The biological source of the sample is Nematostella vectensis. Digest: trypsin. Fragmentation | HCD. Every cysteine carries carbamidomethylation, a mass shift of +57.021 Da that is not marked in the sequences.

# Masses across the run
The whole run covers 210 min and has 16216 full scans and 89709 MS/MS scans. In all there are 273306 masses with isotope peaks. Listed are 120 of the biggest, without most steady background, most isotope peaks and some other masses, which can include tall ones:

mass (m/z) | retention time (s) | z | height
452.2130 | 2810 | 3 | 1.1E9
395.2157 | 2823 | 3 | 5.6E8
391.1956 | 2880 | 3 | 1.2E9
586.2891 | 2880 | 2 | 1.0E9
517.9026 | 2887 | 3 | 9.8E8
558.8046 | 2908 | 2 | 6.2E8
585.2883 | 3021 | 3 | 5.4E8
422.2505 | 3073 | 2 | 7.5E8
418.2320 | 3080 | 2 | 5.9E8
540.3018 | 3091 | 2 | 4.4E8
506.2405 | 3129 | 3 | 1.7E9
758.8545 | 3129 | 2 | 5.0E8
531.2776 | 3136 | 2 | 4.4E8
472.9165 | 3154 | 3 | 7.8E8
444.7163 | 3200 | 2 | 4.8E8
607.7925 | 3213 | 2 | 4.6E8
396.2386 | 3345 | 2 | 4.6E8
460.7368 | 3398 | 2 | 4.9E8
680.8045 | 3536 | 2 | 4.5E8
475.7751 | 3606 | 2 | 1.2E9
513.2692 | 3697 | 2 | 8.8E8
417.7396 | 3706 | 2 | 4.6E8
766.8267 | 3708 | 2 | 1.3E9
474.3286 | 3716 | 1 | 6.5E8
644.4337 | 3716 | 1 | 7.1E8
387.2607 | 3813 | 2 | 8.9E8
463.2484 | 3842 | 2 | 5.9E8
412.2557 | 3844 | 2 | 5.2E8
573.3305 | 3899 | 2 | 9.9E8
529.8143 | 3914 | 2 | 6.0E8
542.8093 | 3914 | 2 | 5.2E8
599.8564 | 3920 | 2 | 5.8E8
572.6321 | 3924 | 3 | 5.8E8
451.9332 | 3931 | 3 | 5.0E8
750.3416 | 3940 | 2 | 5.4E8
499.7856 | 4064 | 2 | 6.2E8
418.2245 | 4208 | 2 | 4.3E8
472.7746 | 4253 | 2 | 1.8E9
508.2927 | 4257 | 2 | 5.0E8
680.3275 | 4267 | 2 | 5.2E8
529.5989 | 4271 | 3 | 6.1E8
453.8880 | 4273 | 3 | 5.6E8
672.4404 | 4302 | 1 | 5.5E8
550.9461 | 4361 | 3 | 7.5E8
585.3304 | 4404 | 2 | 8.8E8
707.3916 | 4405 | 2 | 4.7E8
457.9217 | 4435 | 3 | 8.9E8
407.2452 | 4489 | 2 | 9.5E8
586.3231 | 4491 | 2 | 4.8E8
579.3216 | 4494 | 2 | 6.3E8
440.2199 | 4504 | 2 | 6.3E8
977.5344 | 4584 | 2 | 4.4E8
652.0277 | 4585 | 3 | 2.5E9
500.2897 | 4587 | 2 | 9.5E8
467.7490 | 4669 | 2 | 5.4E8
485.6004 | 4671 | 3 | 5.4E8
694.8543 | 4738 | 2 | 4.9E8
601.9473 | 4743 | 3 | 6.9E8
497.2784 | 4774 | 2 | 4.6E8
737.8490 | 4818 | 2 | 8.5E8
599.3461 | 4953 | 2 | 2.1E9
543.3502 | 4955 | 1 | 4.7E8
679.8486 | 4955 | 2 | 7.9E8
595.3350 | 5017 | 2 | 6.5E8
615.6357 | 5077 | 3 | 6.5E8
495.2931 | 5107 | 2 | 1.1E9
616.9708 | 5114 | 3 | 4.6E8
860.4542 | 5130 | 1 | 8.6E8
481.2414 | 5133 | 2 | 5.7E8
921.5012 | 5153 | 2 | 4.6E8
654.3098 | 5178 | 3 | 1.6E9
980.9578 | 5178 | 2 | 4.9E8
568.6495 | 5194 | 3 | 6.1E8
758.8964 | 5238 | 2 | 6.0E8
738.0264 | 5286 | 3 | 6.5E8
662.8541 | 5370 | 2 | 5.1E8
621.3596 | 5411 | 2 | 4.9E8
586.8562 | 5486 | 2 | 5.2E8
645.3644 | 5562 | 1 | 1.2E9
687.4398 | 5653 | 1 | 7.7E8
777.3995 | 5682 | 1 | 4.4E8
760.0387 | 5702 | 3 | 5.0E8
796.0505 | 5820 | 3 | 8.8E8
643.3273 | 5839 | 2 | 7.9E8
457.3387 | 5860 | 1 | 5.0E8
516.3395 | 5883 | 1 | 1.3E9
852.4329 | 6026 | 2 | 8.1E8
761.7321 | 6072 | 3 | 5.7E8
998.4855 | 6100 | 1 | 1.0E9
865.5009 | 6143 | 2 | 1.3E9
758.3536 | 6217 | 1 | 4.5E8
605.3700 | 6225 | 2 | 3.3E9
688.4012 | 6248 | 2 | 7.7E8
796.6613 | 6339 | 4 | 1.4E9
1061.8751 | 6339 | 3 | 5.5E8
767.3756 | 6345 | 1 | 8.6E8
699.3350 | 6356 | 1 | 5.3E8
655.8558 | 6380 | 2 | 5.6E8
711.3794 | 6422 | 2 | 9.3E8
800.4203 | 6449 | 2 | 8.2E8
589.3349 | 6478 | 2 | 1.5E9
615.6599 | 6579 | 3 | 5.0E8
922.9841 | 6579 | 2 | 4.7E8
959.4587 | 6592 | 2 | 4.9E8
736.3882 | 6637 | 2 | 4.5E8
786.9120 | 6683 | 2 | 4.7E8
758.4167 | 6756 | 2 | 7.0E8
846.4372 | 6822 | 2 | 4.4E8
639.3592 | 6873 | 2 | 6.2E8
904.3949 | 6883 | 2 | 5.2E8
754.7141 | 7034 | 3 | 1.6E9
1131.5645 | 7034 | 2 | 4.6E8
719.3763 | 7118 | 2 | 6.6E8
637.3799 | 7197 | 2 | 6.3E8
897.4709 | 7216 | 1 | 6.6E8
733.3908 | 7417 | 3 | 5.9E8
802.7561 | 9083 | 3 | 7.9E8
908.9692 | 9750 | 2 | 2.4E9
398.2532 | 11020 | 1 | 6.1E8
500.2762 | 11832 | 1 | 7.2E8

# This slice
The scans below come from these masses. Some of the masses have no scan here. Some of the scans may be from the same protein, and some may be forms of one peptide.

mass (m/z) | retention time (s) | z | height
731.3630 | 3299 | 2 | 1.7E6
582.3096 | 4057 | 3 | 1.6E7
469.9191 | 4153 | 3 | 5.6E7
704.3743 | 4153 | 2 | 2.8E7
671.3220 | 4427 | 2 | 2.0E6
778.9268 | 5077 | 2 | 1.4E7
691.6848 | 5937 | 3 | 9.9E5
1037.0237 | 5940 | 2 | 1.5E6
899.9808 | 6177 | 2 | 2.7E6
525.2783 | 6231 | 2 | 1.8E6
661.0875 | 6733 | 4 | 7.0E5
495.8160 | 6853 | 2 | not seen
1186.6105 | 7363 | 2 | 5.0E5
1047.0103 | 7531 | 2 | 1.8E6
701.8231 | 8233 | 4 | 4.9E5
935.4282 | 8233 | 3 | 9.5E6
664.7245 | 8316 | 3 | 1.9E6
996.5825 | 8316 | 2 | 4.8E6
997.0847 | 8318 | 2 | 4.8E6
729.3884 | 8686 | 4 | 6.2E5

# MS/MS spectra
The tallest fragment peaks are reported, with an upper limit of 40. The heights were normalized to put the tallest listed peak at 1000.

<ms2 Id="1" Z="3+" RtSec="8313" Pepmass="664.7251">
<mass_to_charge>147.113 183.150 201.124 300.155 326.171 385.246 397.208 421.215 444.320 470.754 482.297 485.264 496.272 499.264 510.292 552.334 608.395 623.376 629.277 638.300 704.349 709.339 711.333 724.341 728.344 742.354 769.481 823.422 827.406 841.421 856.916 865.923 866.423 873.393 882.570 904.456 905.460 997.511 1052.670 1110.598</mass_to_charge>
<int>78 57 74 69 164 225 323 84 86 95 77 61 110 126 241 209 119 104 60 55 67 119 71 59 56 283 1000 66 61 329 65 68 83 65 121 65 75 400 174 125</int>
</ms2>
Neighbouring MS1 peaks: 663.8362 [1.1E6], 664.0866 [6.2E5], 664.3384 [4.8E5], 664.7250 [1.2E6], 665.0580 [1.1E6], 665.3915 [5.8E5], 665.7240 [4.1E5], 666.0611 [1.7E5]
Fragment assignments:
y1 147.113
y4 444.320
y7 769.481
y7^2 385.246
y8 882.570
y10 1052.670
b7 742.354
b8 841.421
b10 997.511
b11 1110.598
b7-18 724.341
a2 183.150
internal LDA 300.155
internal PLD 326.171
internal PLDA 397.208
internal PLDAI 510.292
internal PLDAIL 623.376
Proposed peptide: LPVCGSQVVGLIPLDAILK
How sure: high

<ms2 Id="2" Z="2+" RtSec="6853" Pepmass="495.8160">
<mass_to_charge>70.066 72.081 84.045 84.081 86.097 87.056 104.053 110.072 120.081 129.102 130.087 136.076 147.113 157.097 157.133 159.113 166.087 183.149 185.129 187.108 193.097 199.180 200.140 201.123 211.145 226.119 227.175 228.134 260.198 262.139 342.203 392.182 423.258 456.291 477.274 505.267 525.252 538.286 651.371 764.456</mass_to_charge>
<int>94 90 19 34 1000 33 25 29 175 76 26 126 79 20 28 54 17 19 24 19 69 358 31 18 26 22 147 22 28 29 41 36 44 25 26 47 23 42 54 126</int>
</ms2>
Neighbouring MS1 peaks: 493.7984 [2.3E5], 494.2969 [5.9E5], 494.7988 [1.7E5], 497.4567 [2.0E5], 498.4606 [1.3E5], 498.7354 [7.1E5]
Fragment assignments:
y1 147.113
y2 260.198
y3 423.258
y4 538.286
y5 651.371
y6 764.456
b2 227.175
y1-18 129.102
y1-17 130.087
a2 199.180
internal LID 342.203
internal IDY 392.182
internal LIDY 505.267
immonium K-17 84.081
immonium L/I 86.097
immonium Y 136.076
Proposed peptide: LLLIDYLK
How sure: very high

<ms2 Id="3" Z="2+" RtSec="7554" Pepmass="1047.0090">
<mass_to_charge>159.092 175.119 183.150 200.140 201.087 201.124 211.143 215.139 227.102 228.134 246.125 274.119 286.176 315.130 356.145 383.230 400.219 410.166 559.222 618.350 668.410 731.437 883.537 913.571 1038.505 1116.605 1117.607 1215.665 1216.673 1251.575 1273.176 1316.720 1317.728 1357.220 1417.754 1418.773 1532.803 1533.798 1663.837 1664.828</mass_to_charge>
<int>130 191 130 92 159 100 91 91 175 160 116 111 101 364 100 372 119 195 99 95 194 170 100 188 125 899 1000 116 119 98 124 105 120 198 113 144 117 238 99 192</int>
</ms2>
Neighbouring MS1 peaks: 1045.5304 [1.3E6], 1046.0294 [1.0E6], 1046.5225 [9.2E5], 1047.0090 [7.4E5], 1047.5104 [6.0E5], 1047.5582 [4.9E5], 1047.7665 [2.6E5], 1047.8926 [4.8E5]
Fragment assignments:
y1 175.119
y9 1116.605
y10 1215.665
y11 1316.720
y12 1417.754
y13 1532.803
y14 1663.837
b6 559.222
b5-18 410.166
y9 isotope 1117.607
y10 isotope 1216.673
y11 isotope 1317.728
y13 isotope 1533.798
y14 isotope 1664.828
Proposed peptide: DGPSAMDTTVPFNELEVLR with an M+2 precursor
How sure: high

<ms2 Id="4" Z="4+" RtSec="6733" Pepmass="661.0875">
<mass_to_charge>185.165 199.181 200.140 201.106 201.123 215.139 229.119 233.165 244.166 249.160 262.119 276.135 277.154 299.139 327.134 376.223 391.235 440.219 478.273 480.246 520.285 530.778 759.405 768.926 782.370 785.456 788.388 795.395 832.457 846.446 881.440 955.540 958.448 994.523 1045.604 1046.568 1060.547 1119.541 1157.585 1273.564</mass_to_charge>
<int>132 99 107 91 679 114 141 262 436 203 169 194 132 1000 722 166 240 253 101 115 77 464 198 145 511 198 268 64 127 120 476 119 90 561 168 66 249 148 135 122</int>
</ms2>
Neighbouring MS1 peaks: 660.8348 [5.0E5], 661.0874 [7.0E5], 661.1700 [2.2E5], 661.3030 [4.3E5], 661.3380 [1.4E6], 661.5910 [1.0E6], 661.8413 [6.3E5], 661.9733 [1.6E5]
Fragment assignments:
y7 788.388
y10 1119.541
b8-17 881.440
a2 200.140
Proposed peptide: QVLALCVNPALLDDPSFPSDAKDR
How sure: low

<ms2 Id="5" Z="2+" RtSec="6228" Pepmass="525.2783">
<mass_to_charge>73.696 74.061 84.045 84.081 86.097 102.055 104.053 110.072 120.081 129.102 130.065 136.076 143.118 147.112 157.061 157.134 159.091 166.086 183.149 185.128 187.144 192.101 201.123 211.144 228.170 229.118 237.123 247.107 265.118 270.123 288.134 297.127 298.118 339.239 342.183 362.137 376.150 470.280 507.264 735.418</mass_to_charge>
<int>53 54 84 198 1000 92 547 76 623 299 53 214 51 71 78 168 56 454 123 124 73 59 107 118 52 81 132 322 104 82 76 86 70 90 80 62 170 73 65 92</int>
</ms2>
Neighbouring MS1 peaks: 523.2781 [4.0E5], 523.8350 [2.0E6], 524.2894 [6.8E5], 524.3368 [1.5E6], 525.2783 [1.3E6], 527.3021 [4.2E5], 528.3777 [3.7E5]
Fragment assignments:
y1 166.086
y2 297.127
y4 507.264
b2-18 298.118
b6-18 735.418
a1 102.055
a2 288.134
internal PI-28 183.149
internal PI 211.144
internal VK 228.170
internal KPI 339.239
internal PIM 342.183
internal KPIM 470.280
immonium E-18 84.045
immonium K-17 84.081
immonium L/I 86.097
immonium M 104.053
immonium F 120.081
immonium W 159.091
Proposed peptide: EWVKPIMF
How sure: low

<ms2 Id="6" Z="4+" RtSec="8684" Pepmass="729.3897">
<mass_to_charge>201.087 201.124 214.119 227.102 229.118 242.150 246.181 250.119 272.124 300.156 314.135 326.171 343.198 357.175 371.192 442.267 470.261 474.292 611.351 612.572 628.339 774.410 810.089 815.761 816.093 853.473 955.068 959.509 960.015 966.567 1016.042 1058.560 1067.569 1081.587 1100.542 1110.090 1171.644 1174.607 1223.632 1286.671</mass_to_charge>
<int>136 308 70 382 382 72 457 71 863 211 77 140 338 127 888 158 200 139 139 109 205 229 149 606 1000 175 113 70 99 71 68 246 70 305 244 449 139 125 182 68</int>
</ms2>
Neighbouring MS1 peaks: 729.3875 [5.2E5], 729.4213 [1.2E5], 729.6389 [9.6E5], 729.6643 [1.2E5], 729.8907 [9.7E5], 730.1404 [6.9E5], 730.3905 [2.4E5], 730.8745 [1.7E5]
Fragment assignments:
y2 246.181
y4 474.292
y5 611.351
y6 774.410
y9 1058.560
y10 1171.644
y11 1286.671
y16^2 959.509
y17^2 1016.042
y19^2 1110.090
y20^2 1174.607
y21^3 815.761
b3 272.124
b4 371.192
b5 470.261
y3-18 343.198
a5 442.267
internal AE 201.087
internal EV-28 201.124
internal PE 227.102
internal EV 229.118
internal AEV 300.156
internal PES 314.135
internal VPE 326.171
internal LNE 357.175
y21^3 isotope 816.093
y16^2 isotope 960.015
Proposed peptide: AAEVVPESTLNEIFKDLGNIYHLDVK
How sure: high

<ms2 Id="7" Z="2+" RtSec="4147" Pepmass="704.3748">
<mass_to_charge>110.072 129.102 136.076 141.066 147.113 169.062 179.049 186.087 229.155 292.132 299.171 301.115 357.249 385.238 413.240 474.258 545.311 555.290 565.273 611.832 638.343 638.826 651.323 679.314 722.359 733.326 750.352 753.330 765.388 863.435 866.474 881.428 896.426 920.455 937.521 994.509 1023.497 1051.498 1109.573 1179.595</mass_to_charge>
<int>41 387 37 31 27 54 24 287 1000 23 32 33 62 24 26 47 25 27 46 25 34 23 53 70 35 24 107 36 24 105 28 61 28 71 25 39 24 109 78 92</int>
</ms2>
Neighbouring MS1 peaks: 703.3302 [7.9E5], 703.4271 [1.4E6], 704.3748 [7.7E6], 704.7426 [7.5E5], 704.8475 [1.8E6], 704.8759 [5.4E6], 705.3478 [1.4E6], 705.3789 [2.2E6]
Fragment assignments:
y2 229.155
y3 357.249
y5 545.311
y9 937.521
y11 1109.573
y11^2 555.290
y12^2 611.832
b2 186.087
b3 299.171
b7 679.314
b8 750.352
b9 863.435
b10 920.455
b11 1051.498
b12 1179.595
b13^2 638.826
b2-17 169.062
b8-17 733.326
a7 651.323
a8 722.359
a11 1023.497
immonium H 110.072
Proposed peptide: ANIGDAHALGMKPL
How sure: very high

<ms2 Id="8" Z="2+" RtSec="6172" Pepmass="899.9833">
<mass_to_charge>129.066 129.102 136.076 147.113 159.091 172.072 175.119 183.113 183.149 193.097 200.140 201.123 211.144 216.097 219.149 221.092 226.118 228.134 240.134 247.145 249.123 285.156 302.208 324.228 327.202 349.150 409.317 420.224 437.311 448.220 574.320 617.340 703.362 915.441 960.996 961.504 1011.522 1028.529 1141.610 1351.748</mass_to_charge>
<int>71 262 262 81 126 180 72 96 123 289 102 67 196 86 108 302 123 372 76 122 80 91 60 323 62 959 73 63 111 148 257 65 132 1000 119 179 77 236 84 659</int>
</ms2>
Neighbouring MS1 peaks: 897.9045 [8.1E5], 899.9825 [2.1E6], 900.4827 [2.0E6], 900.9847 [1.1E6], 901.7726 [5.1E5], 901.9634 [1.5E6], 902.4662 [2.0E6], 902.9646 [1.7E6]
Fragment assignments:
y1 147.113
y6 574.320
y7 703.362
y9 915.441
y10 1028.529
y11 1141.610
y13 1351.748
b2 221.092
b3 349.150
b4 448.220
y1-18 129.102
a2 193.097
a4 420.224
internal PL-28 183.149
internal QV-28 200.140
internal PL 211.144
internal QV 228.134
internal PLL 324.228
internal PLLI 437.311
immonium Y 136.076
Proposed peptide: GYQVPLLIPDEPATASK
How sure: very high

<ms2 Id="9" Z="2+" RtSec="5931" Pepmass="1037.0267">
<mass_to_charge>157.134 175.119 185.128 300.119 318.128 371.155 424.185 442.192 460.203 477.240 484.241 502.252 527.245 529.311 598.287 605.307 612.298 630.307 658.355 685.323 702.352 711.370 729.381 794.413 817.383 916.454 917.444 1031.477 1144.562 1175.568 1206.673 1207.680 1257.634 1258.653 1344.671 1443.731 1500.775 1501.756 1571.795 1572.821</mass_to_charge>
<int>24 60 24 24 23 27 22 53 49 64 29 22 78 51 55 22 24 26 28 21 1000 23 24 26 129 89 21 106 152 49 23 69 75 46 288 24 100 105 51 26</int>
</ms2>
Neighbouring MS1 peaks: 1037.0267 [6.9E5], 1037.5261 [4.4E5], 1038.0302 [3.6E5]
Fragment assignments:
y1 175.119
y4 477.240
y6 605.307
y7 702.352
y8 817.383
y9 916.454
y10 1031.477
y11 1144.562
y12 1257.634
y13 1344.671
y14 1443.731
y15 1500.775
y16 1571.795
b2 185.128
b5 502.252
b7 630.307
b8 729.381
y7-17 685.323
b5-18 484.241
b7-18 612.298
b8-18 711.370
a2 157.134
internal SET-18 300.119
internal SET 318.128
Proposed peptide: AISETAGVSLLDVDPGASTNR
How sure: very high

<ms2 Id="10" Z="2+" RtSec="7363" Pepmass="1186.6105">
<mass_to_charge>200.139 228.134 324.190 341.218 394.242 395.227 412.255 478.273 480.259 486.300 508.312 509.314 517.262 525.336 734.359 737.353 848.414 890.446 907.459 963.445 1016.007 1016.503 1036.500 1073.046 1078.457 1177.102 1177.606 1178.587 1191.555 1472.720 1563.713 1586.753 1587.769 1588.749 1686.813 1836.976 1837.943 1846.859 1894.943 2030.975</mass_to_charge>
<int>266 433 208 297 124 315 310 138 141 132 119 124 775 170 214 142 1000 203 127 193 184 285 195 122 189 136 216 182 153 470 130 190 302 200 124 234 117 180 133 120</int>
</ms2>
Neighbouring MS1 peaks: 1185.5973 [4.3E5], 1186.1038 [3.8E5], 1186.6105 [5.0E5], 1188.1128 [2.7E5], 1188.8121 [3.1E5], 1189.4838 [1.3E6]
Fragment assignments:
y5 517.262
y8 848.414
y9 963.445
y10 1078.457
y11 1191.555
y14 1472.720
y15 1587.769
y16 1686.813
y17 1846.859
y19 2030.975
y19^2 1016.007
b2 228.134
b3 341.218
b4 412.255
b5 525.336
b3-17 324.190
b4-18 394.242
b4-17 395.227
b5-17 508.312
a2 200.139
parent-18^2 1177.102
b5-17 isotope 509.314
y19^2 isotope 1016.503
parent-18^2 isotope 1177.606
Proposed peptide: QVLALCVN[Deamidated]PALLDDPSFPSDAK with an M+1 precursor
How sure: moderate
Other contenders: QVLALCVNPALLDDPSFPSDAK with an M+2 precursor [very low]

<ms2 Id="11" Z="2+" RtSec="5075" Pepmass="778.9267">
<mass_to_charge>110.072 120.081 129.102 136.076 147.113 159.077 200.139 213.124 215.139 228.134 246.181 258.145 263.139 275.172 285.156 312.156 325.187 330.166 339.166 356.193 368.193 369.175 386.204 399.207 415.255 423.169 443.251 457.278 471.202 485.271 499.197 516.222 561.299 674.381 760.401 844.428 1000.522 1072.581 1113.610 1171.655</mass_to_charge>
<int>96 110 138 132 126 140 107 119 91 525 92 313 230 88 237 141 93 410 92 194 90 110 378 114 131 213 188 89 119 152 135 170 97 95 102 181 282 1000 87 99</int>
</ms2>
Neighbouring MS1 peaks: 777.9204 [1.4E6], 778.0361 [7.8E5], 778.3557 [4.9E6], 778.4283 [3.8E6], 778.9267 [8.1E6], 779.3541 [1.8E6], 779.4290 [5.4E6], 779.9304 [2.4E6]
Fragment assignments:
y1 147.113
y5 561.299
y6 674.381
y10 1072.581
y11 1171.655
b2 159.077
b3 258.145
b4 386.204
b5 485.271
y1-18 129.102
b4-18 368.193
b4-17 369.175
a5 457.278
internal QVP 325.187
internal VPMA 399.207
Proposed peptide: SAVQVPMAVIQTANK
How sure: very high

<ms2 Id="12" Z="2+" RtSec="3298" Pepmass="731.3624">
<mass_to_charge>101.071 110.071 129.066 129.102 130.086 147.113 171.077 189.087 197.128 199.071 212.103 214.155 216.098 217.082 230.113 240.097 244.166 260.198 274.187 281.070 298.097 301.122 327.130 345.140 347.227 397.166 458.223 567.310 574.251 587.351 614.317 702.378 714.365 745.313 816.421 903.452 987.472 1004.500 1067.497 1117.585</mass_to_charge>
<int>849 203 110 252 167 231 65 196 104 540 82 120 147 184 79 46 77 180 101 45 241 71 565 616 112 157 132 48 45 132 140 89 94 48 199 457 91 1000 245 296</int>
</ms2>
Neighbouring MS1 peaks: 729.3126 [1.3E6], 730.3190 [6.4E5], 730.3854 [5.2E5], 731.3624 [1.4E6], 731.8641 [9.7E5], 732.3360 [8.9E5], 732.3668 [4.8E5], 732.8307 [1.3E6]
Fragment assignments:
y1 147.113
y2 260.198
y5 587.351
y6 702.378
y7 816.421
y8 903.452
y9 1004.500
y10 1117.585
b2 217.082
b3 345.140
b4 458.223
y1-18 129.102
y1-17 130.086
y9-17 987.472
y11-18^2 614.317
b2-18 199.071
b3-18 327.130
a2 189.087
internal TQ-18 212.103
internal TQ 230.113
immonium Q 101.071
Proposed peptide: DTQITSNDNNVIK
How sure: very high

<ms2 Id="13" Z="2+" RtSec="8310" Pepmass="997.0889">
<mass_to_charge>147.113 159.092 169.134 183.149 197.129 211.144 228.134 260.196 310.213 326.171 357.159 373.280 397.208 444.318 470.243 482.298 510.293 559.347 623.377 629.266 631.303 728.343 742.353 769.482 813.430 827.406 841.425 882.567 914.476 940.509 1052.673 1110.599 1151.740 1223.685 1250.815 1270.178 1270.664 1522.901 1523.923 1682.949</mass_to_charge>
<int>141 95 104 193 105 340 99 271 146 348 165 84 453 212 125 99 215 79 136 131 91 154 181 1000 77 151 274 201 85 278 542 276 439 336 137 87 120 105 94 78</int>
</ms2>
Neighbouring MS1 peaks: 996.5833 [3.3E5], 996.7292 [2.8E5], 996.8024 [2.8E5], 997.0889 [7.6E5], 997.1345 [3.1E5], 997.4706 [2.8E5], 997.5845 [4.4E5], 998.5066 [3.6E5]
Fragment assignments:
y1 147.113
y2 260.196
y3 373.280
y4 444.318
y5 559.347
y7 769.482
y8 882.567
y10 1052.673
y11 1151.740
y12 1250.815
y16 1682.949
b2 211.144
b3 310.213
b4 470.243
b7 742.353
b8 841.425
b11 1110.599
b12 1223.685
a2 183.149
a8 813.430
internal PV-28 169.134
internal PV 197.129
internal QV 228.134
internal PLD 326.171
internal PVC 357.159
internal PLDA 397.208
internal PLDAI 510.293
internal PLDAIL 623.377
Proposed peptide: LPVCGSQVVGLIPLDAILK with an M+1 precursor
How sure: very high

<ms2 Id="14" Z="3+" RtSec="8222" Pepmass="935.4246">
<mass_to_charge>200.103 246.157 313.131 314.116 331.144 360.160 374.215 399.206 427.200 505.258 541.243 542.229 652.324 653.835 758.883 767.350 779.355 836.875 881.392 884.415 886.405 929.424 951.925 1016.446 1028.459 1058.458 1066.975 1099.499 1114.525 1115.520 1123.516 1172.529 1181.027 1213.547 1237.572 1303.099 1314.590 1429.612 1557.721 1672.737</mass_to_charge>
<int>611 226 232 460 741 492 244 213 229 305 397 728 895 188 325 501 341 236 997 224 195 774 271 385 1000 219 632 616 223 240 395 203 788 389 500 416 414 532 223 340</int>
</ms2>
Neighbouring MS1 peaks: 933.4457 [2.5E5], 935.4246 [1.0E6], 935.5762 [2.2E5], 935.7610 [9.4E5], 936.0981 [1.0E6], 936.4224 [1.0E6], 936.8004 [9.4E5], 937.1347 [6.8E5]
Fragment assignments:
y2 246.157
y3 374.215
y4 505.258
y5 652.324
y6 767.350
y7 881.392
y8 1028.459
y9 1099.499
y10 1213.547
y11 1314.590
y12 1429.612
y13 1557.721
y13^2 779.355
y14 1672.737
y14^2 836.875
y15^2 886.405
y16^2 951.925
y17^2 1016.446
y18^2 1066.975
y19^2 1123.516
y20^2 1181.027
y21^2 1237.572
y22^2 1303.099
b2 200.103
b3 331.144
y18-17^2 1058.458
y20-17^2 1172.529
b3-18 313.131
b3-17 314.116
b4-17 427.200
b5-18 541.243
b5-17 542.229
b8-18 884.415
b10-18 1114.525
b10-17 1115.520
parent-18^3 929.424
internal MLD 360.160
Proposed peptide: QAMLDLTEMVDKDTNAFNDFMQAR
How sure: very high

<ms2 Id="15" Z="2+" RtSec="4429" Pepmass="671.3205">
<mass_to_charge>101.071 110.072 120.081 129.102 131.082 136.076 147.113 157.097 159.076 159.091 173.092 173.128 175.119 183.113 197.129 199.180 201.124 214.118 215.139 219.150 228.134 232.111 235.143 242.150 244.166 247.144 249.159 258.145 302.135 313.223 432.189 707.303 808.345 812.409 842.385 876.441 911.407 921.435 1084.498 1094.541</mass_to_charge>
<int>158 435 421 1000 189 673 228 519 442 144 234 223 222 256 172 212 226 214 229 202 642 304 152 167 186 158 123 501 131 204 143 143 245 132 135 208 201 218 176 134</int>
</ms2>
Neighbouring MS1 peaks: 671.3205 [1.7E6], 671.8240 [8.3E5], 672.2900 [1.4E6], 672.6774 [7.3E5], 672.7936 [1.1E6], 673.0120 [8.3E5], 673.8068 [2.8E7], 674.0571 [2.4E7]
Fragment assignments:
y3 432.189
y6 707.303
y7 808.345
y8 921.435
y9 1084.498
b2 159.076
b3 258.145
a2 131.082
immonium H 110.072
immonium F 120.081
immonium Y 136.076
Proposed peptide: SAVYLTSSTHEF
How sure: very high

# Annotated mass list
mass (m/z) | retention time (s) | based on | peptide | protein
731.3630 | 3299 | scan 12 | DTQITSNDNNVIK | Phosphoribosylformylglycinamidine synthase (A7RFF5)
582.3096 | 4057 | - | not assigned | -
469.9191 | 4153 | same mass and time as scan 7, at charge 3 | ANIGDAHALGMKPL | alanine transaminase (A7T0S1)
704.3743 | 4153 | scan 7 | ANIGDAHALGMKPL | alanine transaminase (A7T0S1)
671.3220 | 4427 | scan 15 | SAVYLTSSTHEF | Leucine--tRNA ligase (A7S771)
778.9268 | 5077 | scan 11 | SAVQVPMAVIQTANK | Formimidoyltransferase-cyclodeaminase (A7RRV9)
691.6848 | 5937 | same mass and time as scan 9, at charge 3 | AISETAGVSLLDVDPGASTNR | Formimidoyltransferase-cyclodeaminase (A7RRV9)
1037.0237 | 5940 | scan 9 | AISETAGVSLLDVDPGASTNR | Formimidoyltransferase-cyclodeaminase (A7RRV9)
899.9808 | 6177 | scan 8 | GYQVPLLIPDEPATASK | Phosphoribosylformylglycinamidine synthase (A7RFF5)
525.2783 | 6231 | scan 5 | EWVKPIMF (uncertain) | Phosphoribosylformylglycinamidine synthase (A7RFF5), if the peptide is right
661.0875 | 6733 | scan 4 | QVLALCVNPALLDDPSFPSDAKDR (uncertain) | alanine transaminase (A7T0S1), if the peptide is right
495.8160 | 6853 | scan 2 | LLLIDYLK | Uncharacterized protein (A7RKE8)
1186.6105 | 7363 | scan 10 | QVLALCVN[Deamidated]PALLDDPSFPSDAK with an M+1 precursor (uncertain) | alanine transaminase (A7T0S1)
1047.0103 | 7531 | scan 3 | DGPSAMDTTVPFNELEVLR with an M+2 precursor | Leucine--tRNA ligase (A7S771)
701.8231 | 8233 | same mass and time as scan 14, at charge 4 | QAMLDLTEMVDKDTNAFNDFMQAR | Formimidoyltransferase-cyclodeaminase (A7RRV9)
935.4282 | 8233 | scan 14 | QAMLDLTEMVDKDTNAFNDFMQAR | Formimidoyltransferase-cyclodeaminase (A7RRV9)
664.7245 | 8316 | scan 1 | LPVCGSQVVGLIPLDAILK | Formimidoyltransferase-cyclodeaminase (A7RRV9)
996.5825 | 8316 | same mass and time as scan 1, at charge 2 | LPVCGSQVVGLIPLDAILK | Formimidoyltransferase-cyclodeaminase (A7RRV9)
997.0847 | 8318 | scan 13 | LPVCGSQVVGLIPLDAILK with an M+1 precursor | Formimidoyltransferase-cyclodeaminase (A7RRV9)
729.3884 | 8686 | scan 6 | AAEVVPESTLNEIFKDLGNIYHLDVK | Uncharacterized protein (A7RKE8)

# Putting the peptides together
- Scans 1, 9, 11, 13 and 14: 4 peptides of Formimidoyltransferase-cyclodeaminase (NEMVEDRAFT_v1g162049, A7RRV9). These scans cover residues 58-78, 294-312, 431-454 and 477-491 of its 573 residues.
- Scans 2 and 6: 2 peptides of Uncharacterized protein (NEMVEDRAFT_v1g84350, A7RKE8). These scans cover residues 35-60 and 150-157 of its 504 residues.
- Scans 3 and 15: 2 peptides of Leucine--tRNA ligase (NEMVEDRAFT_v1g107236, A7S771). These scans cover residues 160-171 and 265-283 of its 336 residues.
- Scans 7 and 10: 2 peptides of alanine transaminase (NEMVEDRAFT_v1g236165, A7T0S1). These scans cover residues 65-78 and 83-104 of its 496 residues. Scan 4 may belong here too.
- Scans 8 and 12: 2 peptides of Phosphoribosylformylglycinamidine synthase (NEMVEDRAFT_v1g79992, A7RFF5). These scans cover residues 273-285 and 295-311 of its 1358 residues. Scan 5 may belong here too.